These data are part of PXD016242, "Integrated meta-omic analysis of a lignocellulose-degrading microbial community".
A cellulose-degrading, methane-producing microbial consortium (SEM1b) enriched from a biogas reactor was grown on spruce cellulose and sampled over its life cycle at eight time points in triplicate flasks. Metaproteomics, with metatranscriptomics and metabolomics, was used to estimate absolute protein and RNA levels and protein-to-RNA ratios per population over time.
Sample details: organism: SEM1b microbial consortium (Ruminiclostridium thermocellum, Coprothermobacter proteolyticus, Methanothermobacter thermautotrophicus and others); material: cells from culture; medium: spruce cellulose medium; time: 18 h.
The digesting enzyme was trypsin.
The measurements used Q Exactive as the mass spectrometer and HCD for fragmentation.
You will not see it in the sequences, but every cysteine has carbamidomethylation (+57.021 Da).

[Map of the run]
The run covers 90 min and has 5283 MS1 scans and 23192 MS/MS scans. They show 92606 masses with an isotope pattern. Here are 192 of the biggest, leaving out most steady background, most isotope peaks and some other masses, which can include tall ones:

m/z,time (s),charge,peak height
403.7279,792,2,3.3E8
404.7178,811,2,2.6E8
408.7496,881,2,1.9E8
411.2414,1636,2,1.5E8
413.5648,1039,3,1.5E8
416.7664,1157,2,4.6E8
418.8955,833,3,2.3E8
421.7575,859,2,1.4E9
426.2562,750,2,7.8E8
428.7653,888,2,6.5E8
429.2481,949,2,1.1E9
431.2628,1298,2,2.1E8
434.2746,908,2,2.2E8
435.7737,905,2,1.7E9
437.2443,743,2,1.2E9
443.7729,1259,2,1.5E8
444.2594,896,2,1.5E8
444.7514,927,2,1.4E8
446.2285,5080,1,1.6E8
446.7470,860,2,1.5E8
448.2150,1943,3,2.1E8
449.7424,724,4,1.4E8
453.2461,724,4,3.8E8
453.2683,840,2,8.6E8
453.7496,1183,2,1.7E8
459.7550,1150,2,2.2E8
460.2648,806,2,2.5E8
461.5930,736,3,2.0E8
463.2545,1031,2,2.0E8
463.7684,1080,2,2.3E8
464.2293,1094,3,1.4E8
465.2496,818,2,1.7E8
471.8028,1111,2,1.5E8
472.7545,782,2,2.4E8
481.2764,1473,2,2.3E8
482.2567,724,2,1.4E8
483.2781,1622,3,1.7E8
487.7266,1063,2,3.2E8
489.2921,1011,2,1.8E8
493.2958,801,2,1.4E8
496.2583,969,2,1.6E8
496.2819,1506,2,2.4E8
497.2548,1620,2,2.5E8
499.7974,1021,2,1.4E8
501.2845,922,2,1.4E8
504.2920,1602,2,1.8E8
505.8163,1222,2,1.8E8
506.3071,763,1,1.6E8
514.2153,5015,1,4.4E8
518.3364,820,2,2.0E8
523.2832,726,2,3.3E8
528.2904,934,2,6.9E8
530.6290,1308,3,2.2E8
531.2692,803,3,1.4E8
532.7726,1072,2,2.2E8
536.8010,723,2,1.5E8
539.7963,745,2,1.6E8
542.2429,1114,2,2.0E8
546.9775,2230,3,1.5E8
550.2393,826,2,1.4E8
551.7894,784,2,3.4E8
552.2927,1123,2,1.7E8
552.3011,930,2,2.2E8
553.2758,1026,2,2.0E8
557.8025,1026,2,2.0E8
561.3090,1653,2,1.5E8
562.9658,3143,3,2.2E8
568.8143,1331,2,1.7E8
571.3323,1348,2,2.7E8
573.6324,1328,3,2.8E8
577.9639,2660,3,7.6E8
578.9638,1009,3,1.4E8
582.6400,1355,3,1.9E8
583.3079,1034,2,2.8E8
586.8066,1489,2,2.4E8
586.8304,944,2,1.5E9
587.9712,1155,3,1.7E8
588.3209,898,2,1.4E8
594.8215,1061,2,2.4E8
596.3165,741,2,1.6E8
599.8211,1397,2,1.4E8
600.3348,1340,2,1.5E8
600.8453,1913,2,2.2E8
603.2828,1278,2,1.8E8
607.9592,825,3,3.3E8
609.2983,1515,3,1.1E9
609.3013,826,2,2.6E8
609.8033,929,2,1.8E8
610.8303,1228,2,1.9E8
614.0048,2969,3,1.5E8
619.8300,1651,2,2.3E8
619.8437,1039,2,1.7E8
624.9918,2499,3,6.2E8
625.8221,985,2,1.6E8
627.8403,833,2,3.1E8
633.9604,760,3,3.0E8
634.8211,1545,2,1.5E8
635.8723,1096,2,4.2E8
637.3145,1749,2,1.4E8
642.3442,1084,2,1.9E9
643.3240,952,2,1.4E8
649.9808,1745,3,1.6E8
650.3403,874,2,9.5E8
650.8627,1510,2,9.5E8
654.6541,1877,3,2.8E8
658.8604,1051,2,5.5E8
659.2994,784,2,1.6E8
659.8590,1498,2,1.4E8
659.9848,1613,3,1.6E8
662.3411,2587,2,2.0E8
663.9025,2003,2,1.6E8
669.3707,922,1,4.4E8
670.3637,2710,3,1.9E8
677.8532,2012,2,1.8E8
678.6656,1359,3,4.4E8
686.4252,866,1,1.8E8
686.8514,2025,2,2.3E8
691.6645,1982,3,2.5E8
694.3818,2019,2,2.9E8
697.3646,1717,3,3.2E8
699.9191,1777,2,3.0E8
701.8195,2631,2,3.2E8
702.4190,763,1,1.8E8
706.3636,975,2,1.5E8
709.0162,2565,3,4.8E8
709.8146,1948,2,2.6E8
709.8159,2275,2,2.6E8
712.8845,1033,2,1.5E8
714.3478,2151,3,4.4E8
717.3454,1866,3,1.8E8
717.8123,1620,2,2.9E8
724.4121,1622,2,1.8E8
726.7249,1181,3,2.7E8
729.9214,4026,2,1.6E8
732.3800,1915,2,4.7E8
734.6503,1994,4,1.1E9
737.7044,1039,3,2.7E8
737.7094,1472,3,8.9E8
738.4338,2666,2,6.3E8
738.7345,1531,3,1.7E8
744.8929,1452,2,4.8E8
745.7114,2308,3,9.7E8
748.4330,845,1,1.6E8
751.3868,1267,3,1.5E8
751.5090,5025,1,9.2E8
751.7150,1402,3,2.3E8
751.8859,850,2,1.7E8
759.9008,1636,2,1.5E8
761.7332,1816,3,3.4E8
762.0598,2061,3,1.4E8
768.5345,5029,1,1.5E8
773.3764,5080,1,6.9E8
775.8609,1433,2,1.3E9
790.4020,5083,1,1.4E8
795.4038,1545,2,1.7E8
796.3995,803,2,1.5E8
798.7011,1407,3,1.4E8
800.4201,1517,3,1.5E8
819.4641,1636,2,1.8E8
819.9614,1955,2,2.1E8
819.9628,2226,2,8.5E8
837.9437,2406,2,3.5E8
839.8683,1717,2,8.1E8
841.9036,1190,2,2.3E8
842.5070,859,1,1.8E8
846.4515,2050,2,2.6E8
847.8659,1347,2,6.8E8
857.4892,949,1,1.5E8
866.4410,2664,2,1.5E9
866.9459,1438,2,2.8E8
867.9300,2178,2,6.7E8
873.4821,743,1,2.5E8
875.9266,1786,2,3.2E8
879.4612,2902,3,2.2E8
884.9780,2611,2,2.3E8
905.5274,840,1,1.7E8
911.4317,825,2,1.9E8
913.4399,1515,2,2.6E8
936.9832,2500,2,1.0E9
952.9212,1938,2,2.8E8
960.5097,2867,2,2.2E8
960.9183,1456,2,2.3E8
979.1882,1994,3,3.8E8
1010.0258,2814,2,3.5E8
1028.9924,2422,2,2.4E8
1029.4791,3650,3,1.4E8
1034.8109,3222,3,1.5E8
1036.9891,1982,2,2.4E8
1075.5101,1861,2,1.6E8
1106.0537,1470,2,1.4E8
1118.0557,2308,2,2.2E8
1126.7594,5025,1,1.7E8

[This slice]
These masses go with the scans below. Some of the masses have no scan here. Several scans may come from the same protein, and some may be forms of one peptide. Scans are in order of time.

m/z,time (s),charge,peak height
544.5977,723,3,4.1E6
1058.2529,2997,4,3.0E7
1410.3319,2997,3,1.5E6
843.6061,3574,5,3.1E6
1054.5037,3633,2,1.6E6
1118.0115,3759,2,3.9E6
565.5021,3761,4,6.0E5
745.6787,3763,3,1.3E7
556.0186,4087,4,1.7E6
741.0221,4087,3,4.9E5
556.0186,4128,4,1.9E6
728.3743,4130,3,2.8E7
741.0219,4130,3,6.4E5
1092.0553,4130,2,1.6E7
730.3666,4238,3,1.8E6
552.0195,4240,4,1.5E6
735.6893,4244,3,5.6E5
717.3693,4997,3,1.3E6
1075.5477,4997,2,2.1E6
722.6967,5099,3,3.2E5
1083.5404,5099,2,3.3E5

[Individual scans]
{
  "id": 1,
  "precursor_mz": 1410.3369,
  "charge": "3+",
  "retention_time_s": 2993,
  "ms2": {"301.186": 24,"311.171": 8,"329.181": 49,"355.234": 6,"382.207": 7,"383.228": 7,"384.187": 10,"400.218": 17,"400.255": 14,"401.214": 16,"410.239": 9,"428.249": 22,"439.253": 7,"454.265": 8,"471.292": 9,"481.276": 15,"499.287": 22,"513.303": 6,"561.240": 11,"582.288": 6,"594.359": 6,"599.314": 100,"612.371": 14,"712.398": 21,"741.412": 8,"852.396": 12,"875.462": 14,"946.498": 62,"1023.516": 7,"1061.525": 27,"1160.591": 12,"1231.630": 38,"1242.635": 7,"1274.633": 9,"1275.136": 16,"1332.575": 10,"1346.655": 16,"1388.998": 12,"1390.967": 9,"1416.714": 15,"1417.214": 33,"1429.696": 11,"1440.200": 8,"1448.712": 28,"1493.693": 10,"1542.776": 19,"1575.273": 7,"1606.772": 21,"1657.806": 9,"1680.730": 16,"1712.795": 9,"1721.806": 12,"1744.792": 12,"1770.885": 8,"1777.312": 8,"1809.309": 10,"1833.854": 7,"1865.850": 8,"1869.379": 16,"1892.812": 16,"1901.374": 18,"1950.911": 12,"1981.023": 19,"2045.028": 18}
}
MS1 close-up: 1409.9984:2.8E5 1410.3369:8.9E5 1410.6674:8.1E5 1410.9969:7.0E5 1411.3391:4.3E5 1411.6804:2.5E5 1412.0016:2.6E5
Putative peptide: GSALQALECDSNDPNH(+15.99)PAYKPILDLMDAVDSYIPTPER (outside chance, 15%); or GSALQALECDSNDP(+15.99)NHPAYKPILDLMDAVDSYIPTPER (outside chance, 10%); or GSALQALECDSNDPNHP(+15.99)AYKPILDLMDAVDSYIPTPER (outside chance, 10%); or something else (favoured, 65%)
These differ only in where the modification sits.
From: Elongation factor Tu (tuf, L7VVM9, Thermoclostridium stercorarium), if the peptide is right
Fragment assignments (first sequence): y5 (599.31); b4 (329.18); a4 (301.19); y14 (1606.77); y6 (712.40); y18 (2045.03); internal-SALQ (400.22); y3 (401.21); y7 (875.46); y15 (1721.81); y15-H2O++ (852.40); y34++ (1950.91); y3-NH3 (384.19); y13 (1493.69); b4-H2O (311.17); internal-PILD (439.25); y5-NH3 (582.29)

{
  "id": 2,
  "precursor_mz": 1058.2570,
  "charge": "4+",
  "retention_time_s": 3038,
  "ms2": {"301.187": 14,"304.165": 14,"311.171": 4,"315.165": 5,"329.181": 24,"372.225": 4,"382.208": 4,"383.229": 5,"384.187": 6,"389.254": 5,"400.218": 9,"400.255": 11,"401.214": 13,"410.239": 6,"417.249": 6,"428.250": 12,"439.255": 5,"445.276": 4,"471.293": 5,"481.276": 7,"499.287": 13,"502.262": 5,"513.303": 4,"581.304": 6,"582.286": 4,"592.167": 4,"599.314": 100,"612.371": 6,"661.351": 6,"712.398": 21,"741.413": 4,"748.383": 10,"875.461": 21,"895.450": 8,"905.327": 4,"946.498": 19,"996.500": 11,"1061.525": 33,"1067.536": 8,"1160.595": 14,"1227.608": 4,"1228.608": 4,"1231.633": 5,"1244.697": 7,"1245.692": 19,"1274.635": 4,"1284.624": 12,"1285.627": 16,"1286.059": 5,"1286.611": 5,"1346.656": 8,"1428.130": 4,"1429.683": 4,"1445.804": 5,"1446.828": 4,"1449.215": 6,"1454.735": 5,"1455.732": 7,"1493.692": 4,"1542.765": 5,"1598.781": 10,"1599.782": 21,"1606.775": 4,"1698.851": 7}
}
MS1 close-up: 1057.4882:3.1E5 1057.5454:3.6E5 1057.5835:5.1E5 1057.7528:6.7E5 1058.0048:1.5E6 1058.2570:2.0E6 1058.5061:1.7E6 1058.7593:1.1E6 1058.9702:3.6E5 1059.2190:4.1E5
Putative peptide: GSALQALECDSNDPNHPAYKPILDLM(+15.99)DAVDSYIPTPER selected as M+1 (outside chance, 20%); or GSALQALECDSNDPNH(+15.99)PAYKPILDLMDAVDSYIPTPER selected as M+1 (outside chance, 10%); or GSALQALECDSNDPNHP(+15.99)AYKPILDLMDAVDSYIPTPER selected as M+1 (outside chance, 10%); or GSALQALECDSNDP(+15.99)NHPAYKPILDLMDAVDSYIPTPER selected as M+1 (outside chance, 10%); or something else (uncertain, 50%)
These differ only in where the modification sits.
From: Elongation factor Tu (tuf, L7VVM9, Thermoclostridium stercorarium), if the peptide is right
Fragment assignments (first sequence): y5 (599.31); b4 (329.18); y7 (875.46); y6 (712.40); y2 (304.17); a4 (301.19); y3 (401.21); internal-SALQ (400.22); y3-NH3 (384.19); y5-H2O (581.30); internal-PILD (439.26); y4 (502.26); b4-H2O (311.17); y5-NH3 (582.29)

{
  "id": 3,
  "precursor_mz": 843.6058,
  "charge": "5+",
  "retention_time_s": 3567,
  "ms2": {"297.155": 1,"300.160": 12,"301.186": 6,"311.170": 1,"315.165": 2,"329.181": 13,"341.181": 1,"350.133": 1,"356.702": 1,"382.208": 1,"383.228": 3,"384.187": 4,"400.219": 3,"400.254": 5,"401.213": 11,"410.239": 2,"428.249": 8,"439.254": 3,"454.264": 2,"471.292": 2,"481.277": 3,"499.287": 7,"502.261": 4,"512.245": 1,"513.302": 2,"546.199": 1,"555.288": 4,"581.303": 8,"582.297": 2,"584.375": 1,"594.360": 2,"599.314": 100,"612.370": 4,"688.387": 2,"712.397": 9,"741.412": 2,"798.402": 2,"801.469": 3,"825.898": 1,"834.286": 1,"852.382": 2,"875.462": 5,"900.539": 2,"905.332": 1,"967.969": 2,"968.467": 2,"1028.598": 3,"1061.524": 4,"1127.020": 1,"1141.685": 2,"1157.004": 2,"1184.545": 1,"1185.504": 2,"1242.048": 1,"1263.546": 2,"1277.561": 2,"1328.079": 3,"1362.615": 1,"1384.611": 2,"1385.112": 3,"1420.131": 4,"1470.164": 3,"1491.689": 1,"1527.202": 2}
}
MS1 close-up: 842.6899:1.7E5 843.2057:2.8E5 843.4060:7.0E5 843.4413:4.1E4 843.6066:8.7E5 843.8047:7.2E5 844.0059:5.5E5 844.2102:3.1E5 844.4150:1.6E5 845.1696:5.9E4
Putative peptide: GSALQALECDSNDPNHPAYKPILDLMDAVDSYIPTPER selected as M+1 (uncertain, 55%); or something else (uncertain, 45%)
From: Elongation factor Tu (tuf, L7VVM9, Thermoclostridium stercorarium), if the peptide is right
Fragment assignments: y5 (599.31); b4 (329.18); y5++ (300.16); y3 (401.21); y6 (712.40); y5-H2O (581.30); a4 (301.19); y7 (875.46); y3-NH3 (384.19); y4 (502.26); internal-SALQ (400.22); internal-PILD (439.25); b4-H2O (311.17); y6++ (356.70)

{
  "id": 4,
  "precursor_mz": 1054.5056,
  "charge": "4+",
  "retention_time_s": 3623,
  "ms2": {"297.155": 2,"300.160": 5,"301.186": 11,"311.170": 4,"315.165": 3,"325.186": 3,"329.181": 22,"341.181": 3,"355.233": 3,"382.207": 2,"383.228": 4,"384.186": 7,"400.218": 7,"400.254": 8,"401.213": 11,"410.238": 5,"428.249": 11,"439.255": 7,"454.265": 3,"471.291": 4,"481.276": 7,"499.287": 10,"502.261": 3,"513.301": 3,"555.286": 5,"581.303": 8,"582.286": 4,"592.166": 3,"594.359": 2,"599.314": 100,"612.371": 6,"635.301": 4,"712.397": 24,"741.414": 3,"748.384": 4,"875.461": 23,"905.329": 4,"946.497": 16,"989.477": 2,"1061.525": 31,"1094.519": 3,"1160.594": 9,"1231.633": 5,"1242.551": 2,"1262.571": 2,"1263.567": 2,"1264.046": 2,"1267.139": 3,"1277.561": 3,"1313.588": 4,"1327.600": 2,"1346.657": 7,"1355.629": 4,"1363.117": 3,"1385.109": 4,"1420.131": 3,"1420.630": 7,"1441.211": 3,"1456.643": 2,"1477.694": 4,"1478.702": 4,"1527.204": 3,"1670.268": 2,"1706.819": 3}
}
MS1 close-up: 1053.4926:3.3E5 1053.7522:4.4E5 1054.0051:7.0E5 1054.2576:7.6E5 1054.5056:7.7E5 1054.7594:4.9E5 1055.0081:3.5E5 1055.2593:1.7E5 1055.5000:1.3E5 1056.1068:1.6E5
Putative peptide: GSALQALECDSNDPNHPAYKPILDLMDAVDSYIPTPER selected as M+2 (uncertain, 50%); or something else (uncertain, 50%)
From: Elongation factor Tu (tuf, L7VVM9, Thermoclostridium stercorarium), if the peptide is right
Fragment assignments: y5 (599.31); y6 (712.40); y7 (875.46); b4 (329.18); y3 (401.21); a4 (301.19); y5-H2O (581.30); y3-NH3 (384.19); internal-SALQ (400.22); internal-PILD (439.26); y5++ (300.16); b4-H2O (311.17); y5-NH3 (582.29); y4 (502.26)

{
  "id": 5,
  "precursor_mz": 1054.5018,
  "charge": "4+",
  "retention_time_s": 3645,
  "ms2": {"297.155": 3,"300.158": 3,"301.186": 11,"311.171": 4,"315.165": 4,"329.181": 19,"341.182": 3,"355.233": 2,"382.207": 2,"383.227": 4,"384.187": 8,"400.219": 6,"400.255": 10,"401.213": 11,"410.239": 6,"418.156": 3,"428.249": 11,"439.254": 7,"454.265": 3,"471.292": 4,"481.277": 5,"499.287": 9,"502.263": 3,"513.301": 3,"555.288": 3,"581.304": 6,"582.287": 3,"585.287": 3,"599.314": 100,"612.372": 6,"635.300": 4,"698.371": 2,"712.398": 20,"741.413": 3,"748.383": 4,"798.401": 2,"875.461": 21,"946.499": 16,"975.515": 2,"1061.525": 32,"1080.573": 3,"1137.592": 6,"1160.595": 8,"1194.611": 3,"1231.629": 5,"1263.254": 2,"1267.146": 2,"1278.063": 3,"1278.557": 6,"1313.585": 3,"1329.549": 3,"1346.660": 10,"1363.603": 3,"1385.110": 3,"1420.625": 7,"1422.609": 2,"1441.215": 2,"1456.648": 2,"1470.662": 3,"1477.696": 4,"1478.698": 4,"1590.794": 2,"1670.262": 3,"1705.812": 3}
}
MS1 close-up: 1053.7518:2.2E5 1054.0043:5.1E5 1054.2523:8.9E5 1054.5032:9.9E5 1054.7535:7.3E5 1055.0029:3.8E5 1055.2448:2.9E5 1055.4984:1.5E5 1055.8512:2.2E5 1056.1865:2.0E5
Putative peptide: GSALQALECDSNDPNHPAYKPILDLMDAVDSYIPTPER selected as M+2 (outside chance, 25%); or GSALQALECDSNDPN(+0.98)HPAYKPILDLMDAVDSYIPTPER selected as M+1 (outside chance, 15%); or GSALQALECDSN(+0.98)DPNHPAYKPILDLMDAVDSYIPTPER selected as M+1 (outside chance, 15%); or something else (uncertain, 45%)
A deamidated peptide is hard to tell from a heavier isotope of the unmodified one.
From: Elongation factor Tu (tuf, L7VVM9, Thermoclostridium stercorarium), if the peptide is right
Fragment assignments (first sequence): y5 (599.31); y7 (875.46); y6 (712.40); b4 (329.18); y3 (401.21); a4 (301.19); y3-NH3 (384.19); internal-PILD (439.25); y5-H2O (581.30); internal-SALQ (400.22); b4-H2O (311.17); y5-NH3 (582.29); y5++ (300.16); y4 (502.26)

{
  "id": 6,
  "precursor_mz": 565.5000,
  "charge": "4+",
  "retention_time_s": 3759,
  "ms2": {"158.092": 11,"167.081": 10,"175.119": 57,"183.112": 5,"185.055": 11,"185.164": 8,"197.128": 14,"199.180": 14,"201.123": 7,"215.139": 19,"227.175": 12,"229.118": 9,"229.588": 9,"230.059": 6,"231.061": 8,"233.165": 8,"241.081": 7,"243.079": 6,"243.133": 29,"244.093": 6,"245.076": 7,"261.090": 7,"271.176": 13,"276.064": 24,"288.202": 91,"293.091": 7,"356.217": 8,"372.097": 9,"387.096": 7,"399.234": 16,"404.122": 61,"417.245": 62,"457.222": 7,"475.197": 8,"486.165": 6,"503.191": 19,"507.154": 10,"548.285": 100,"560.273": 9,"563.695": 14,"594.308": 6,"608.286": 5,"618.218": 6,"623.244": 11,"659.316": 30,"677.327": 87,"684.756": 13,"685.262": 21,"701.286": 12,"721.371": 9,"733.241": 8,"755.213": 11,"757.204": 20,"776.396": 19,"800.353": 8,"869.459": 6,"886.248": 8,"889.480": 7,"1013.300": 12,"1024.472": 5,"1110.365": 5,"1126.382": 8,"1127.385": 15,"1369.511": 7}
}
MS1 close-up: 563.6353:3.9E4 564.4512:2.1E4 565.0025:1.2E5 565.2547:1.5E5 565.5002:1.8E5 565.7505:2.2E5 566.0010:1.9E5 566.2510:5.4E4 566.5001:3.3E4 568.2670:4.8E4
Putative peptide: no peptide assigned

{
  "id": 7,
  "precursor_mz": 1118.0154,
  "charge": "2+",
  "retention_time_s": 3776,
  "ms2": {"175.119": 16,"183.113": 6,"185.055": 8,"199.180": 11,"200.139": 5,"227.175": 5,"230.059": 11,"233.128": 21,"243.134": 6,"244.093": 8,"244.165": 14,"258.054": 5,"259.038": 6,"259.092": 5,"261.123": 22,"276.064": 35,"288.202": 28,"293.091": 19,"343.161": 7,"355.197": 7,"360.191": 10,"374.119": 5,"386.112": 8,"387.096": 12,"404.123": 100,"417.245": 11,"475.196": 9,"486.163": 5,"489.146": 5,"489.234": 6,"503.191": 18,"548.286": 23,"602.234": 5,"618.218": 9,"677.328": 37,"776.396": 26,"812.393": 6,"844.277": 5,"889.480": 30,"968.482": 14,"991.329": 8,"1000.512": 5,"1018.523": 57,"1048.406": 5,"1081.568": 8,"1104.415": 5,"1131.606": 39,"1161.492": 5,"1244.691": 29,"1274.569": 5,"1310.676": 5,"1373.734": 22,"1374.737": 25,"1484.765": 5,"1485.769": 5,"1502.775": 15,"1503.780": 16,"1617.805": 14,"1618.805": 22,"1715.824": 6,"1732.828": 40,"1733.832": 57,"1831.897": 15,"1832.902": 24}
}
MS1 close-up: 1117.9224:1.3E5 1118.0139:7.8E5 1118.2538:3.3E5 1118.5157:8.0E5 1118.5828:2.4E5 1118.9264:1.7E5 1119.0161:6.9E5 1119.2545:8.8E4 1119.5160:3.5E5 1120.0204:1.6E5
Putative peptide: CDQVDDEELIELVEME(+14.02)VR (favoured, 80%); or something else (outside chance, 20%)
From: Elongation factor Tu (tuf, L7VVM9, Thermoclostridium stercorarium), if the peptide is right
Fragment assignments: b3 (404.12); y14 isotope (1733.83); y8 (1018.52); y14 (1732.83); y9 (1131.61); y5 (677.33); b2 (276.06); y7 (889.48); y10 (1244.69); y6 (776.40); y11 isotope (1374.74); y15 isotope (1832.90); y4 (548.29); y13 isotope (1618.81); y11 (1373.73); b4 (503.19); y12 isotope (1503.78); y1 (175.12); y12 (1502.78); y15 (1831.90); y13 (1617.81); b3-NH3 (387.10); y3 (417.25); internal-LI-CO (199.18); a4 (475.20); b5 (618.22); b3-H2O (386.11); internal-DQ (244.09); b8 (991.33); internal-DQV (343.16); internal-EL (243.13); internal-LI (227.18); y8-H2O (1000.51); b4-NH3 (486.16); y12-H2O isotope (1485.77); y12-H2O (1484.77); b9 (1104.42); internal-EE (259.09); internal-DEE (374.12); internal-DDEE (489.15); b2-H2O (258.05); b7-H2O (844.28)

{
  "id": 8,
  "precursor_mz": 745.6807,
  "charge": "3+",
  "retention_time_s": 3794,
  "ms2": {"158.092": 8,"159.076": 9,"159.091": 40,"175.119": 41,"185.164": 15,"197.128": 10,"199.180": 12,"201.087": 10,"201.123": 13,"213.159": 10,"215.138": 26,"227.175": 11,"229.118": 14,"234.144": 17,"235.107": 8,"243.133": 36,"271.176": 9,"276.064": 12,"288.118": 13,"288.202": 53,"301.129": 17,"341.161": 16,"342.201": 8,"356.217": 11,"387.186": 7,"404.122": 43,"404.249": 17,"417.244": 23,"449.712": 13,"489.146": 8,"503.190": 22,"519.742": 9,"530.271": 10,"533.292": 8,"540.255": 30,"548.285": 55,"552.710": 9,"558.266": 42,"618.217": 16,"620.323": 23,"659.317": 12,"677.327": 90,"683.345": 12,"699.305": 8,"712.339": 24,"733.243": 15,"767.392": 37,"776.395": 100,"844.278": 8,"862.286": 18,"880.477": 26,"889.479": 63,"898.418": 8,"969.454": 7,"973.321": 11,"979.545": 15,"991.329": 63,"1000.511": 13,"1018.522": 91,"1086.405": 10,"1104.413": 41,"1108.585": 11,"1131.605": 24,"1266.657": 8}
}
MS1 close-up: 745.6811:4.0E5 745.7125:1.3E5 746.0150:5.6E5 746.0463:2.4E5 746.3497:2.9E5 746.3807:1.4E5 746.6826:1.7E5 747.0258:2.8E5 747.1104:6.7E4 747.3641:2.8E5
Putative peptide: CDQVDDEELIELVEME(+14.02)VR (favoured, 70%); or something else (outside chance, 30%)
From: Elongation factor Tu (tuf, L7VVM9, Thermoclostridium stercorarium), if the peptide is right
Fragment assignments: y6 (776.40); y8 (1018.52); y5 (677.33); y7 (889.48); b8 (991.33); y4 (548.29); b3 (404.12); y1 (175.12); b9 (1104.41); internal-EL (243.13); internal-EL-CO (215.14); y9 (1131.61); y3 (417.24); b4 (503.19); b7 (862.29); b5 (618.22); internal-LV-CO (185.16); b6 (733.24); internal-VE (229.12); internal-VE-CO (201.12); y8-H2O (1000.51); y5-H2O (659.32); internal-LI-CO (199.18); b2 (276.06); internal-LI (227.18); b8-H2O (973.32); internal-ELI (356.22); internal-LV (213.16); b9-H2O (1086.41); y4-H2O (530.27); internal-DDEE (489.15); y1-NH3 (158.09); b7-H2O (844.28); internal-ELV (342.20)

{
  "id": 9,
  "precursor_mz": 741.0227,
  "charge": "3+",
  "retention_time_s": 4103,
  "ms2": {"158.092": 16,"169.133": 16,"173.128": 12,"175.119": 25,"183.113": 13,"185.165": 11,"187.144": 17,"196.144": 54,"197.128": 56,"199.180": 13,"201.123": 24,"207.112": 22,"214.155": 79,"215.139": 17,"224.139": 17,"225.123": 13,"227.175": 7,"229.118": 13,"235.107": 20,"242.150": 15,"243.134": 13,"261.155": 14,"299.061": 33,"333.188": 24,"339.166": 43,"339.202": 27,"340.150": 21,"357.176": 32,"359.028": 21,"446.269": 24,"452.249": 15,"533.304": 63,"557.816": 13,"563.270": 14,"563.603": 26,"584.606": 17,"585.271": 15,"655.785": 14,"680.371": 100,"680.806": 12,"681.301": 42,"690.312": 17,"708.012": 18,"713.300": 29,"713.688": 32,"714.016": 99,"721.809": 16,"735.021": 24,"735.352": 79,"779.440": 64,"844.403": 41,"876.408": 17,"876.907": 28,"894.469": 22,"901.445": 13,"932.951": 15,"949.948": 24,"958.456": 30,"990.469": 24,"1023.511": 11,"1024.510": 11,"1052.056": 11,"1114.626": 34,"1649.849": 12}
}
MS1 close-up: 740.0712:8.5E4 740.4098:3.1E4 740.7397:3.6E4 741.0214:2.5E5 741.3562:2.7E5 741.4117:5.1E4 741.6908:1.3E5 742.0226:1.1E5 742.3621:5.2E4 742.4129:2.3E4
Putative peptide: QIDLPFLM(+15.99)SVEDVFSITGR with a calcium ion in place of two protons (+37.947 Da) (unlocalised) (probable, 90%)
From: Elongation factor Tu (tuf, L7VVM9, Thermoclostridium stercorarium)
Fragment assignments: y6 (680.37); a2 (214.16); p-NH3+++ (735.35); y7 (779.44); y5 (533.30); internal-IT-H2O (197.13); b3-H2O (339.17); y15-CH4SO++ (844.40); b3 (357.18); y17-CH4SO++ (958.46); y15++ isotope (876.91); y1 (175.12); y17++ (990.47); y3 (333.19); y4 (446.27); internal-SI (201.12); p-H2O+++ (735.02); internal-FS-CO (207.11); y8 (894.47); b3-NH3 (340.15); internal-FS (235.11); b2-H2O (224.14); y15++ (876.41); internal-IT (215.14); internal-IT-CO (187.14); y1-NH3 (158.09); y16++ (932.95); b4-H2O (452.25); b2 (242.15); internal-SI-H2O (183.11); b2-NH3 (225.12); internal-ID (229.12); internal-SI-CO (173.13)

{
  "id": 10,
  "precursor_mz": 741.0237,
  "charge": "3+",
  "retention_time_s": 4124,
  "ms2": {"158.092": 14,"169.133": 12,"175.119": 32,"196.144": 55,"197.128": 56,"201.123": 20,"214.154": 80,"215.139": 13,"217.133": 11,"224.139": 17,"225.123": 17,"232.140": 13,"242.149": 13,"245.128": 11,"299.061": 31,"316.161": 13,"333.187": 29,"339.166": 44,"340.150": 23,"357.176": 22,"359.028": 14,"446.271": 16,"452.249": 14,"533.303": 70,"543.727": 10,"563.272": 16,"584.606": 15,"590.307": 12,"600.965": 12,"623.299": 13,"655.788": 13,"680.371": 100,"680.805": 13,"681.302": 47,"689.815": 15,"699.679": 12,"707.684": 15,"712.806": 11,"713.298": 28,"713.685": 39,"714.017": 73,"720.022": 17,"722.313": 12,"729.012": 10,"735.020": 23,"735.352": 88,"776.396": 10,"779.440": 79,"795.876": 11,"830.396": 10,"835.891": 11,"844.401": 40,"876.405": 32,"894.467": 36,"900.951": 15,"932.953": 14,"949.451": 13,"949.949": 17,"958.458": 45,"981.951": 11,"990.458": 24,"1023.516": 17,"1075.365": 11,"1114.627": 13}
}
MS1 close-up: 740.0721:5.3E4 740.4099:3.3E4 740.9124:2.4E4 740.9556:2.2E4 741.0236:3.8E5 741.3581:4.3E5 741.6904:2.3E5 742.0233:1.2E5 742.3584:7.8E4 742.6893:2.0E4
Same precursor as scan 9 and at about the same time. The peaks in common include scan 9's y3, y4, y5, y6, y7, y8, y15++ and y17++.
Putative peptide: QIDLPFLM(+15.99)SVEDVFSITGR, carrying a calcium ion in place of two protons (+37.947 Da) at an undetermined site (probable, 90%)
From: Elongation factor Tu (tuf, L7VVM9, Thermoclostridium stercorarium)
Fragment assignments: y6 (680.37); p-NH3+++ (735.35); a2 (214.15); y7 (779.44); y5 (533.30); internal-IT-H2O (197.13); y17-CH4SO++ (958.46); b3-H2O (339.17); y15-CH4SO++ (844.40); y8 (894.47); y15++ (876.41); y1 (175.12); y3 (333.19); y17++ (990.46); b3-NH3 (340.15); p-H2O+++ (735.02); b3 (357.18); internal-SI (201.12); b2-H2O (224.14); b2-NH3 (225.12); y4 (446.27); b4-H2O (452.25); y1-NH3 (158.09); b2 (242.15); y3-NH3 (316.16); internal-IT (215.14); y2 (232.14); y17-NH3++ (981.95); internal-PF (245.13); internal-PF-CO (217.13)

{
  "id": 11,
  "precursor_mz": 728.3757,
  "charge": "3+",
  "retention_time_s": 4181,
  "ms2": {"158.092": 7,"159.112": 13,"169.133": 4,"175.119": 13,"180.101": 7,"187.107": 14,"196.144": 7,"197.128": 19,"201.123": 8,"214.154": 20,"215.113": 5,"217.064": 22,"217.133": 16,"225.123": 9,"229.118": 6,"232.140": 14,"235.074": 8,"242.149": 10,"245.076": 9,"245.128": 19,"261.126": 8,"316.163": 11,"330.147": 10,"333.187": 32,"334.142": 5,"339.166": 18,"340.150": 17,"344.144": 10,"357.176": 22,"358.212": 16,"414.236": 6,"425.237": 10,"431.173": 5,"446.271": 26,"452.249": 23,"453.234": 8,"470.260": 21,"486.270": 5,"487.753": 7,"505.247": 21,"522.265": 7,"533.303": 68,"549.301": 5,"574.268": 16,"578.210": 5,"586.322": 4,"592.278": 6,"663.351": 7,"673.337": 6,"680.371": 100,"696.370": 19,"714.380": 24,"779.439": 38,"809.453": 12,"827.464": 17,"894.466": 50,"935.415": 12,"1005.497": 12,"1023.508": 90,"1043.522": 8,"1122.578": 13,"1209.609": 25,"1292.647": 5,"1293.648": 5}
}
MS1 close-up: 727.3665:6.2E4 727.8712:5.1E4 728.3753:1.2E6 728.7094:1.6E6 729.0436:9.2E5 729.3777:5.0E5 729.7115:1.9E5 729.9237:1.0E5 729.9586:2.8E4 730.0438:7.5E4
Relative to scan 9, the neutral mass is about 37.94 Da lighter. Shared peaks include scan 9's b3, y1, y3, y4, y5, y6, y7 and y8.
Putative peptide: QIDLPFLM(+15.99)SVEDVFSITGR (secure, 99%)
From: Elongation factor Tu (tuf, L7VVM9, Thermoclostridium stercorarium)
Fragment assignments: y6 (680.37); y9 (1023.51); y5 (533.30); y8 (894.47); y7 (779.44); y3 (333.19); y4 (446.27); y11 (1209.61); b6 (714.38); b4-H2O (452.25); internal-M(+15.99)S-H2O (217.06); b3 (357.18); internal-PFLM(+15.99) (505.25); b4 (470.26); a2 (214.15); internal-PF (245.13); b6-H2O (696.37); b3-H2O (339.17); b7 (827.46); b3-NH3 (340.15); internal-PF-CO (217.13); internal-LPF (358.21); internal-SV (187.11); y2 (232.14); y10 (1122.58); internal-SV-CO (159.11); y1 (175.12); b7-H2O (809.45); y9-H2O (1005.50); y3-NH3 (316.16); b2 (242.15); internal-VED (344.14); internal-ED (245.08); b2-NH3 (225.12); b9-H2O (1043.52); internal-SI (201.12); b4-NH3 (453.23); internal-LM(+15.99) (261.13); internal-M(+15.99)S (235.07); y6-NH3 (663.35); y1-NH3 (158.09); internal-PFLM(+15.99)S (592.28); internal-ID (229.12); y12-CH4SO isotope (1293.65); y2-NH3 (215.11); internal-M(+15.99)SV (334.14); y12-CH4SO (1292.65); internal-SVED (431.17); b5-H2O (549.30)

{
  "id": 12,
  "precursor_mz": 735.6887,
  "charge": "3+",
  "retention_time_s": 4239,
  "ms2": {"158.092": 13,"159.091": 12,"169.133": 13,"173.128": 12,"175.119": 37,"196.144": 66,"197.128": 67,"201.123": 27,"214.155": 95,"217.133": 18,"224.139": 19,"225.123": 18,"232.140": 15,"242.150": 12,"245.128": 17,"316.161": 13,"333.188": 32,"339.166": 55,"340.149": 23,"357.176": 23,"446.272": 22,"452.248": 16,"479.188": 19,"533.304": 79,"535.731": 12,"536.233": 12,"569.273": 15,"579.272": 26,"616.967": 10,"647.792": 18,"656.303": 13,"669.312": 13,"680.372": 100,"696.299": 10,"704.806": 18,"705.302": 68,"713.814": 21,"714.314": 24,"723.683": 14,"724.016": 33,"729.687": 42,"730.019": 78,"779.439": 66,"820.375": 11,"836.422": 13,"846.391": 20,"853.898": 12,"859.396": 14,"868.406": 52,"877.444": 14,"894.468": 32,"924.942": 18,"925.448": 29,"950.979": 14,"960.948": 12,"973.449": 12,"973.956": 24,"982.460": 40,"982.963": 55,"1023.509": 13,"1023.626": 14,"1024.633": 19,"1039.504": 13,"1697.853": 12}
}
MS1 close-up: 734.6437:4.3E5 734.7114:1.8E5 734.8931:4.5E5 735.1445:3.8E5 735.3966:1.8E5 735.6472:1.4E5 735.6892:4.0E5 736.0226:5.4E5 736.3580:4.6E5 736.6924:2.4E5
Against scan 9, the neutral mass is about 16.00 Da lighter. Recurring here: that scan's b3, y1, y3, y4, y5, y6, y7 and y8. Moved by the same mass, divided by the ion's charge: that scan's y15++ to 868.41, y16++ to 924.94, y17++ to 982.46.
Putative peptide: QIDLPFLMSVEDVFSITGR with a calcium ion in place of two protons (+37.947 Da); the site is not settled (probable, 90%)
From: Elongation factor Tu (tuf, L7VVM9, Thermoclostridium stercorarium)
Fragment assignments: y6 (680.37); a2 (214.16); y5 (533.30); p-NH3+++ (730.02); y7 (779.44); b3-H2O (339.17); y17++ isotope (982.96); y15++ (868.41); p-H2O+++ (729.69); y17++ (982.46); y1 (175.12); y8 (894.47); y3 (333.19); y16++ isotope (925.45); internal-SI (201.12); y17-H2O++ isotope (973.96); b3 (357.18); b3-NH3 (340.15); y4 (446.27); b2-H2O (224.14); b2-NH3 (225.12); internal-PF-CO (217.13); y16++ (924.94); internal-PF (245.13); b4-H2O (452.25); y2 (232.14); y8-NH3 (877.44); y15-H2O++ (859.40); y3-NH3 (316.16); y1-NH3 (158.09); b2 (242.15); y17-H2O++ (973.45); internal-SI-CO (173.13); y16+++ (616.97)

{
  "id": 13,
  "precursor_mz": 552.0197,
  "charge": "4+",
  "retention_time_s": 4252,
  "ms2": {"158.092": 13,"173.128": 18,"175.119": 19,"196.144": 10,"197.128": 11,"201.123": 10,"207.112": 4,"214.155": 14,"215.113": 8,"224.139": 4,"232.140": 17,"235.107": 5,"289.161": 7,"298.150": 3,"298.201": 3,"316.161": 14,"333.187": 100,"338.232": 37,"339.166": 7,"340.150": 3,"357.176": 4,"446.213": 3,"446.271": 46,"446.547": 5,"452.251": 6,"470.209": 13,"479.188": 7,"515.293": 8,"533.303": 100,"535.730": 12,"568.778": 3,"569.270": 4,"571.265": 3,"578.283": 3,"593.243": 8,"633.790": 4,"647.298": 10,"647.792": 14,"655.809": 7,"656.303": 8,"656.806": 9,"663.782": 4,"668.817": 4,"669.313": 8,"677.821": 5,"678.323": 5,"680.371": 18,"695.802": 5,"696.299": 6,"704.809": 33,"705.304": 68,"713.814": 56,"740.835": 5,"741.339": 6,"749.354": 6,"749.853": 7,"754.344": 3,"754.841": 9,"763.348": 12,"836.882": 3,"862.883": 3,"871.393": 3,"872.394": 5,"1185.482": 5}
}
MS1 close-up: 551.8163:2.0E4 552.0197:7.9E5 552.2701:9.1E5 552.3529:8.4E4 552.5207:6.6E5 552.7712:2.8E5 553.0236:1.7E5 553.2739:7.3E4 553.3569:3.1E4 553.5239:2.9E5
Putative peptide: QIDLPFLMSVEDVFSITGR and a calcium ion in place of two protons (+37.947 Da), position not fixed by the fragments (uncertain, 40%); or something else (uncertain, 60%)
From: Elongation factor Tu (tuf, L7VVM9, Thermoclostridium stercorarium), if the peptide is right
Fragment assignments: y3 (333.19); y5 (533.30); y4 (446.27); y1 (175.12); internal-SI-CO (173.13); y6 (680.37); y2 (232.14); y3-NH3 (316.16); a2 (214.16); y1-NH3 (158.09); internal-SI (201.12); y2-NH3 (215.11); y5-H2O (515.29); b3-H2O (339.17); b4-H2O (452.25); internal-FS (235.11); b2-H2O (224.14); b3 (357.18); internal-FS-CO (207.11); b3-NH3 (340.15)

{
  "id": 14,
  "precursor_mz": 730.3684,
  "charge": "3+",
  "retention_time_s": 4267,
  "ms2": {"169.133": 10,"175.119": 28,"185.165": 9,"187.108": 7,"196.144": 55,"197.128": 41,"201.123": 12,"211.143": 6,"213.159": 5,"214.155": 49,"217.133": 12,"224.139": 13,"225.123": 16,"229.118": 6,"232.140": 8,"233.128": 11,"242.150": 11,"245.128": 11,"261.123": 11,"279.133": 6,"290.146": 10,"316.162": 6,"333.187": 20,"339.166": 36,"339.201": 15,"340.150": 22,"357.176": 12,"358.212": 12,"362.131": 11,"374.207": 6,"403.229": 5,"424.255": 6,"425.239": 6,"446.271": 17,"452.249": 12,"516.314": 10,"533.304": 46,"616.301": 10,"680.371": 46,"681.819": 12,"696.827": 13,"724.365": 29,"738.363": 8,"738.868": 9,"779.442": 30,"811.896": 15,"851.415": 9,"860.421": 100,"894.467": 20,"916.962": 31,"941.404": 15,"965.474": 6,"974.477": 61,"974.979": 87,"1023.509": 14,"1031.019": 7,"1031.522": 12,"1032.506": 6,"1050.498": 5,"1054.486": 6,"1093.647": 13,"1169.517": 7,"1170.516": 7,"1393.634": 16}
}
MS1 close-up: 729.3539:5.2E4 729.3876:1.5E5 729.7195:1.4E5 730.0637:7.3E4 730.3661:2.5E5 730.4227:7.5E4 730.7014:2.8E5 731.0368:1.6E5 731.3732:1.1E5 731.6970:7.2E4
Relative to scan 11, this peptide measures about 5.98 Da heavier. Shared peaks include that scan's y1, y2, y3, y4, y5, y6, y7 and y8.
Putative peptide: QIDLPFLMSVEDVFSITGR and a sodium ion in place of a proton (+21.982 Da), position not fixed by the fragments (probable, 90%)
From: Elongation factor Tu (tuf, L7VVM9, Thermoclostridium stercorarium)
Fragment assignments: y15++ (860.42); y17++ isotope (974.98); y17++ (974.48); a2 (214.16); y6 (680.37); y5 (533.30); b3-H2O (339.17); y16++ (916.96); y7 (779.44); p-H2O+++ (724.37); y1 (175.12); b3-NH3 (340.15); y3 (333.19); y8 (894.47); y4 (446.27); b12-NH3 (1393.63); b2-NH3 (225.12); y14++ (811.90); b2-H2O (224.14); b3 (357.18); internal-PF-CO (217.13); internal-SI (201.12); internal-LPF (358.21); b4-H2O (452.25); y18++ isotope (1031.52); y12++ (681.82); internal-PF (245.13); b2 (242.15); y11++ (616.30); y15-H2O++ (851.42); y13++ isotope (738.87); y13++ (738.36); y2 (232.14); internal-SV (187.11); y18++ (1031.02); y3-NH3 (316.16); internal-ID (229.12); internal-LP (211.14); y17-H2O++ (965.47)

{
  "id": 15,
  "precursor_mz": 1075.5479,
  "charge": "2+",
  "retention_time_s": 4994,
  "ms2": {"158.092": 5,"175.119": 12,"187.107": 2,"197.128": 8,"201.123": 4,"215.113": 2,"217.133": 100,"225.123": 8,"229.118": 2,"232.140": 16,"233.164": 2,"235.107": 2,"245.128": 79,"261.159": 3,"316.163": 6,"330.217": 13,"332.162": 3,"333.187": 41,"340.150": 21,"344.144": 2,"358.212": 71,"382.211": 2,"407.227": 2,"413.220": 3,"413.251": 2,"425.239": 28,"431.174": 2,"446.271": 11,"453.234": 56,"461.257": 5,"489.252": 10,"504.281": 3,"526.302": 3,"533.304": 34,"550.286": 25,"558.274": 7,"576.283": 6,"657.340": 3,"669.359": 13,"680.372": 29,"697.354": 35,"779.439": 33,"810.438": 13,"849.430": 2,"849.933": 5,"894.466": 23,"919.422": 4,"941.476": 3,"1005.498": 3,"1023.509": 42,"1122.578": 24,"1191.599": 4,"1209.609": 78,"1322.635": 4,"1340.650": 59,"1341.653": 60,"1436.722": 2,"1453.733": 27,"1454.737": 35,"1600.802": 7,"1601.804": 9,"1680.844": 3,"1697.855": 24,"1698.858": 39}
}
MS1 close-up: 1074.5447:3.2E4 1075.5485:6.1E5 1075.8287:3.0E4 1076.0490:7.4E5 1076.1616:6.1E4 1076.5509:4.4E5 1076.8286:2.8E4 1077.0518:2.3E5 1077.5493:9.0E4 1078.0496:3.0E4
Relative to scan 11, this peptide measures about 33.02 Da lighter. Shared peaks include that scan's y4, y5, y6, y7, y8, y9, y10 and y11.
Putative peptide: (-17.03)-QIDLPFLMSVEDVFSITGR (secure, 99%)
From: Elongation factor Tu (tuf, L7VVM9, Thermoclostridium stercorarium)
Fragment assignments: internal-PF-CO (217.13); internal-PF (245.13); y11 (1209.61); internal-LPF (358.21); y12 isotope (1341.65); y12 (1340.65); b4 (453.23); y9 (1023.51); y3 (333.19); y15 isotope (1698.86); b6 (697.35); y13 isotope (1454.74); y5 (533.30); y7 (779.44); y6 (680.37); a4 (425.24); y13 (1453.73); b5 (550.29); y15 (1697.86); y10 (1122.58); y8 (894.47); b3 (340.15); y2 (232.14); b7 (810.44); a6 (669.36); y1 (175.12); y4 (446.27); internal-PFLM (489.25); y14 isotope (1601.80); a2 (197.13); b2 (225.12); y14 (1600.80); internal-PFLMS (576.28); y3-NH3 (316.16); y1-NH3 (158.09); y11-H2O (1191.60); y12-H2O (1322.64); internal-SI (201.12); internal-LMS (332.16); internal-FL (261.16); b8 (941.48); y9-H2O (1005.50); internal-SV (187.11); internal-FL-CO (233.16); internal-VED (344.14); internal-SVED (431.17); internal-FS (235.11); y2-NH3 (215.11); internal-ID (229.12); y15++ (849.43)

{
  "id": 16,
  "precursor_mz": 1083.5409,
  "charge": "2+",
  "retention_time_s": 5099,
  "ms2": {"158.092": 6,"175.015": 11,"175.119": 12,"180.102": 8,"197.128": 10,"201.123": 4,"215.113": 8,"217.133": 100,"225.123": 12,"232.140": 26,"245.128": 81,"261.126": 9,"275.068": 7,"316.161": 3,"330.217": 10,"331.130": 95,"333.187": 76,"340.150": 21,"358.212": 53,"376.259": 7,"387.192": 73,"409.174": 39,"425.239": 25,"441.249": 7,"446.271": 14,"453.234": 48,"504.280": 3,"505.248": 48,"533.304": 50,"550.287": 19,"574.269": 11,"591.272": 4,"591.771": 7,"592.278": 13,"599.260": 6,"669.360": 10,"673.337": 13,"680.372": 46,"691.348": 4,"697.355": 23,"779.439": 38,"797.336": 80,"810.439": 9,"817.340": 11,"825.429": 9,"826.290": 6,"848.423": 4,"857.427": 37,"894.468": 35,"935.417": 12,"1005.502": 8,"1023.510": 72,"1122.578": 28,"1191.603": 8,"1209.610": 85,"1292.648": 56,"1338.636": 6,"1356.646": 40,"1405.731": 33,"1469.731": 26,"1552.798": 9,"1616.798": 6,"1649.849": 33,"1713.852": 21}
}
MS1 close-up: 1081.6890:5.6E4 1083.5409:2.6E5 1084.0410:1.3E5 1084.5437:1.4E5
Relative to scan 15, this peptide measures about 15.99 Da heavier. The peaks in common include that scan's y4, y5, y6, y7, y8, y9, y10 and y11. Shifted by that mass, divided by the ion's charge: that scan's y12 to 1356.65, y13 to 1469.73, y14 to 1616.80, y15 to 1713.85, y15++ to 857.43.
Putative peptide: (-17.03)-QIDLPFLM(+15.99)SVEDVFSITGR (secure, 99%)
From: Elongation factor Tu (tuf, L7VVM9, Thermoclostridium stercorarium)
Fragment assignments: internal-PF-CO (217.13); y11 (1209.61); internal-PF (245.13); y3 (333.19); y9 (1023.51); y12-CH4SO (1292.65); internal-LPF (358.21); y5 (533.30); internal-PFLM(+15.99) (505.25); b4 (453.23); y6 (680.37); y12 (1356.65); y7 (779.44); y15++ (857.43); y8 (894.47); y15-CH4SO (1649.85); y13-CH4SO (1405.73); y10 (1122.58); y2 (232.14); y13 (1469.73); a4 (425.24); b6 (697.36); y15 (1713.85); b3 (340.15); b5 (550.29); y4 (446.27); internal-PFLM(+15.99)S (592.28); y1 (175.12); b2 (225.12); a6 (669.36); a2 (197.13); internal-LM(+15.99) (261.13); y14-CH4SO (1552.80); y15-CH4SO++ (825.43); b7 (810.44); y11-H2O (1191.60); y9-H2O (1005.50); y2-NH3 (215.11); y1-NH3 (158.09); y12-H2O (1338.64); y14 (1616.80); internal-PFLM(+15.99)SV (691.35); internal-SI (201.12); y15-H2O++ (848.42); y3-NH3 (316.16)

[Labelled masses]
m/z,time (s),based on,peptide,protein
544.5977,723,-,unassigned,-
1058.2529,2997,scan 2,GSALQALECDSNDPNHPAYKPILDLM(+15.99)DAVDSYIPTPER selected as M+1 (only a guess),"tuf, if the peptide is right"
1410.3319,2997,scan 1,GSALQALECDSNDPNH(+15.99)PAYKPILDLMDAVDSYIPTPER (only a guess),"tuf, if the peptide is right"
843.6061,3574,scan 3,GSALQALECDSNDPNHPAYKPILDLMDAVDSYIPTPER selected as M+1 (uncertain),"tuf, if the peptide is right"
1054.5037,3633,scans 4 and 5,GSALQALECDSNDPNHPAYKPILDLMDAVDSYIPTPER selected as M+2 (only a guess),"tuf, if the peptide is right"
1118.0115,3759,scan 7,CDQVDDEELIELVEME(+14.02)VR (uncertain),"tuf, if the peptide is right"
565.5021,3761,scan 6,unassigned,-
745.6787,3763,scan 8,CDQVDDEELIELVEME(+14.02)VR (uncertain),"tuf, if the peptide is right"
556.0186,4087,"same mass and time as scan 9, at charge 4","QIDLPFLM(+15.99)SVEDVFSITGR, carrying a calcium ion in place of two protons (+37.947 Da) at an undetermined site",tuf
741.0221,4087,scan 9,QIDLPFLM(+15.99)SVEDVFSITGR with a calcium ion in place of two protons (+37.947 Da) (unlocalised),tuf
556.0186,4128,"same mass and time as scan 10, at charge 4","QIDLPFLM(+15.99)SVEDVFSITGR, carrying a calcium ion in place of two protons (+37.947 Da) at an undetermined site",tuf
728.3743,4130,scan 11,QIDLPFLM(+15.99)SVEDVFSITGR,tuf
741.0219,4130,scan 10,QIDLPFLM(+15.99)SVEDVFSITGR with a calcium ion in place of two protons (+37.947 Da); the site is not settled,tuf
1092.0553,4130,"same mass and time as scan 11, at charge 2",QIDLPFLM(+15.99)SVEDVFSITGR,tuf
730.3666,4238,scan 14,QIDLPFLMSVEDVFSITGR with a sodium ion in place of a proton (+21.982 Da) (unlocalised),tuf
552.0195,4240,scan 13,"QIDLPFLMSVEDVFSITGR, carrying a calcium ion in place of two protons (+37.947 Da) at an undetermined site (only a guess)","tuf, if the peptide is right"
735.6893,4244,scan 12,QIDLPFLMSVEDVFSITGR with a calcium ion in place of two protons (+37.947 Da) (unlocalised),tuf
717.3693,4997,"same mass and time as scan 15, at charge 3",(-17.03)-QIDLPFLMSVEDVFSITGR,tuf
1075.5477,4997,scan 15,(-17.03)-QIDLPFLMSVEDVFSITGR,tuf
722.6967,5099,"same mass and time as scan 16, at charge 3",(-17.03)-QIDLPFLM(+15.99)SVEDVFSITGR,tuf
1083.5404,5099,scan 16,(-17.03)-QIDLPFLM(+15.99)SVEDVFSITGR,tuf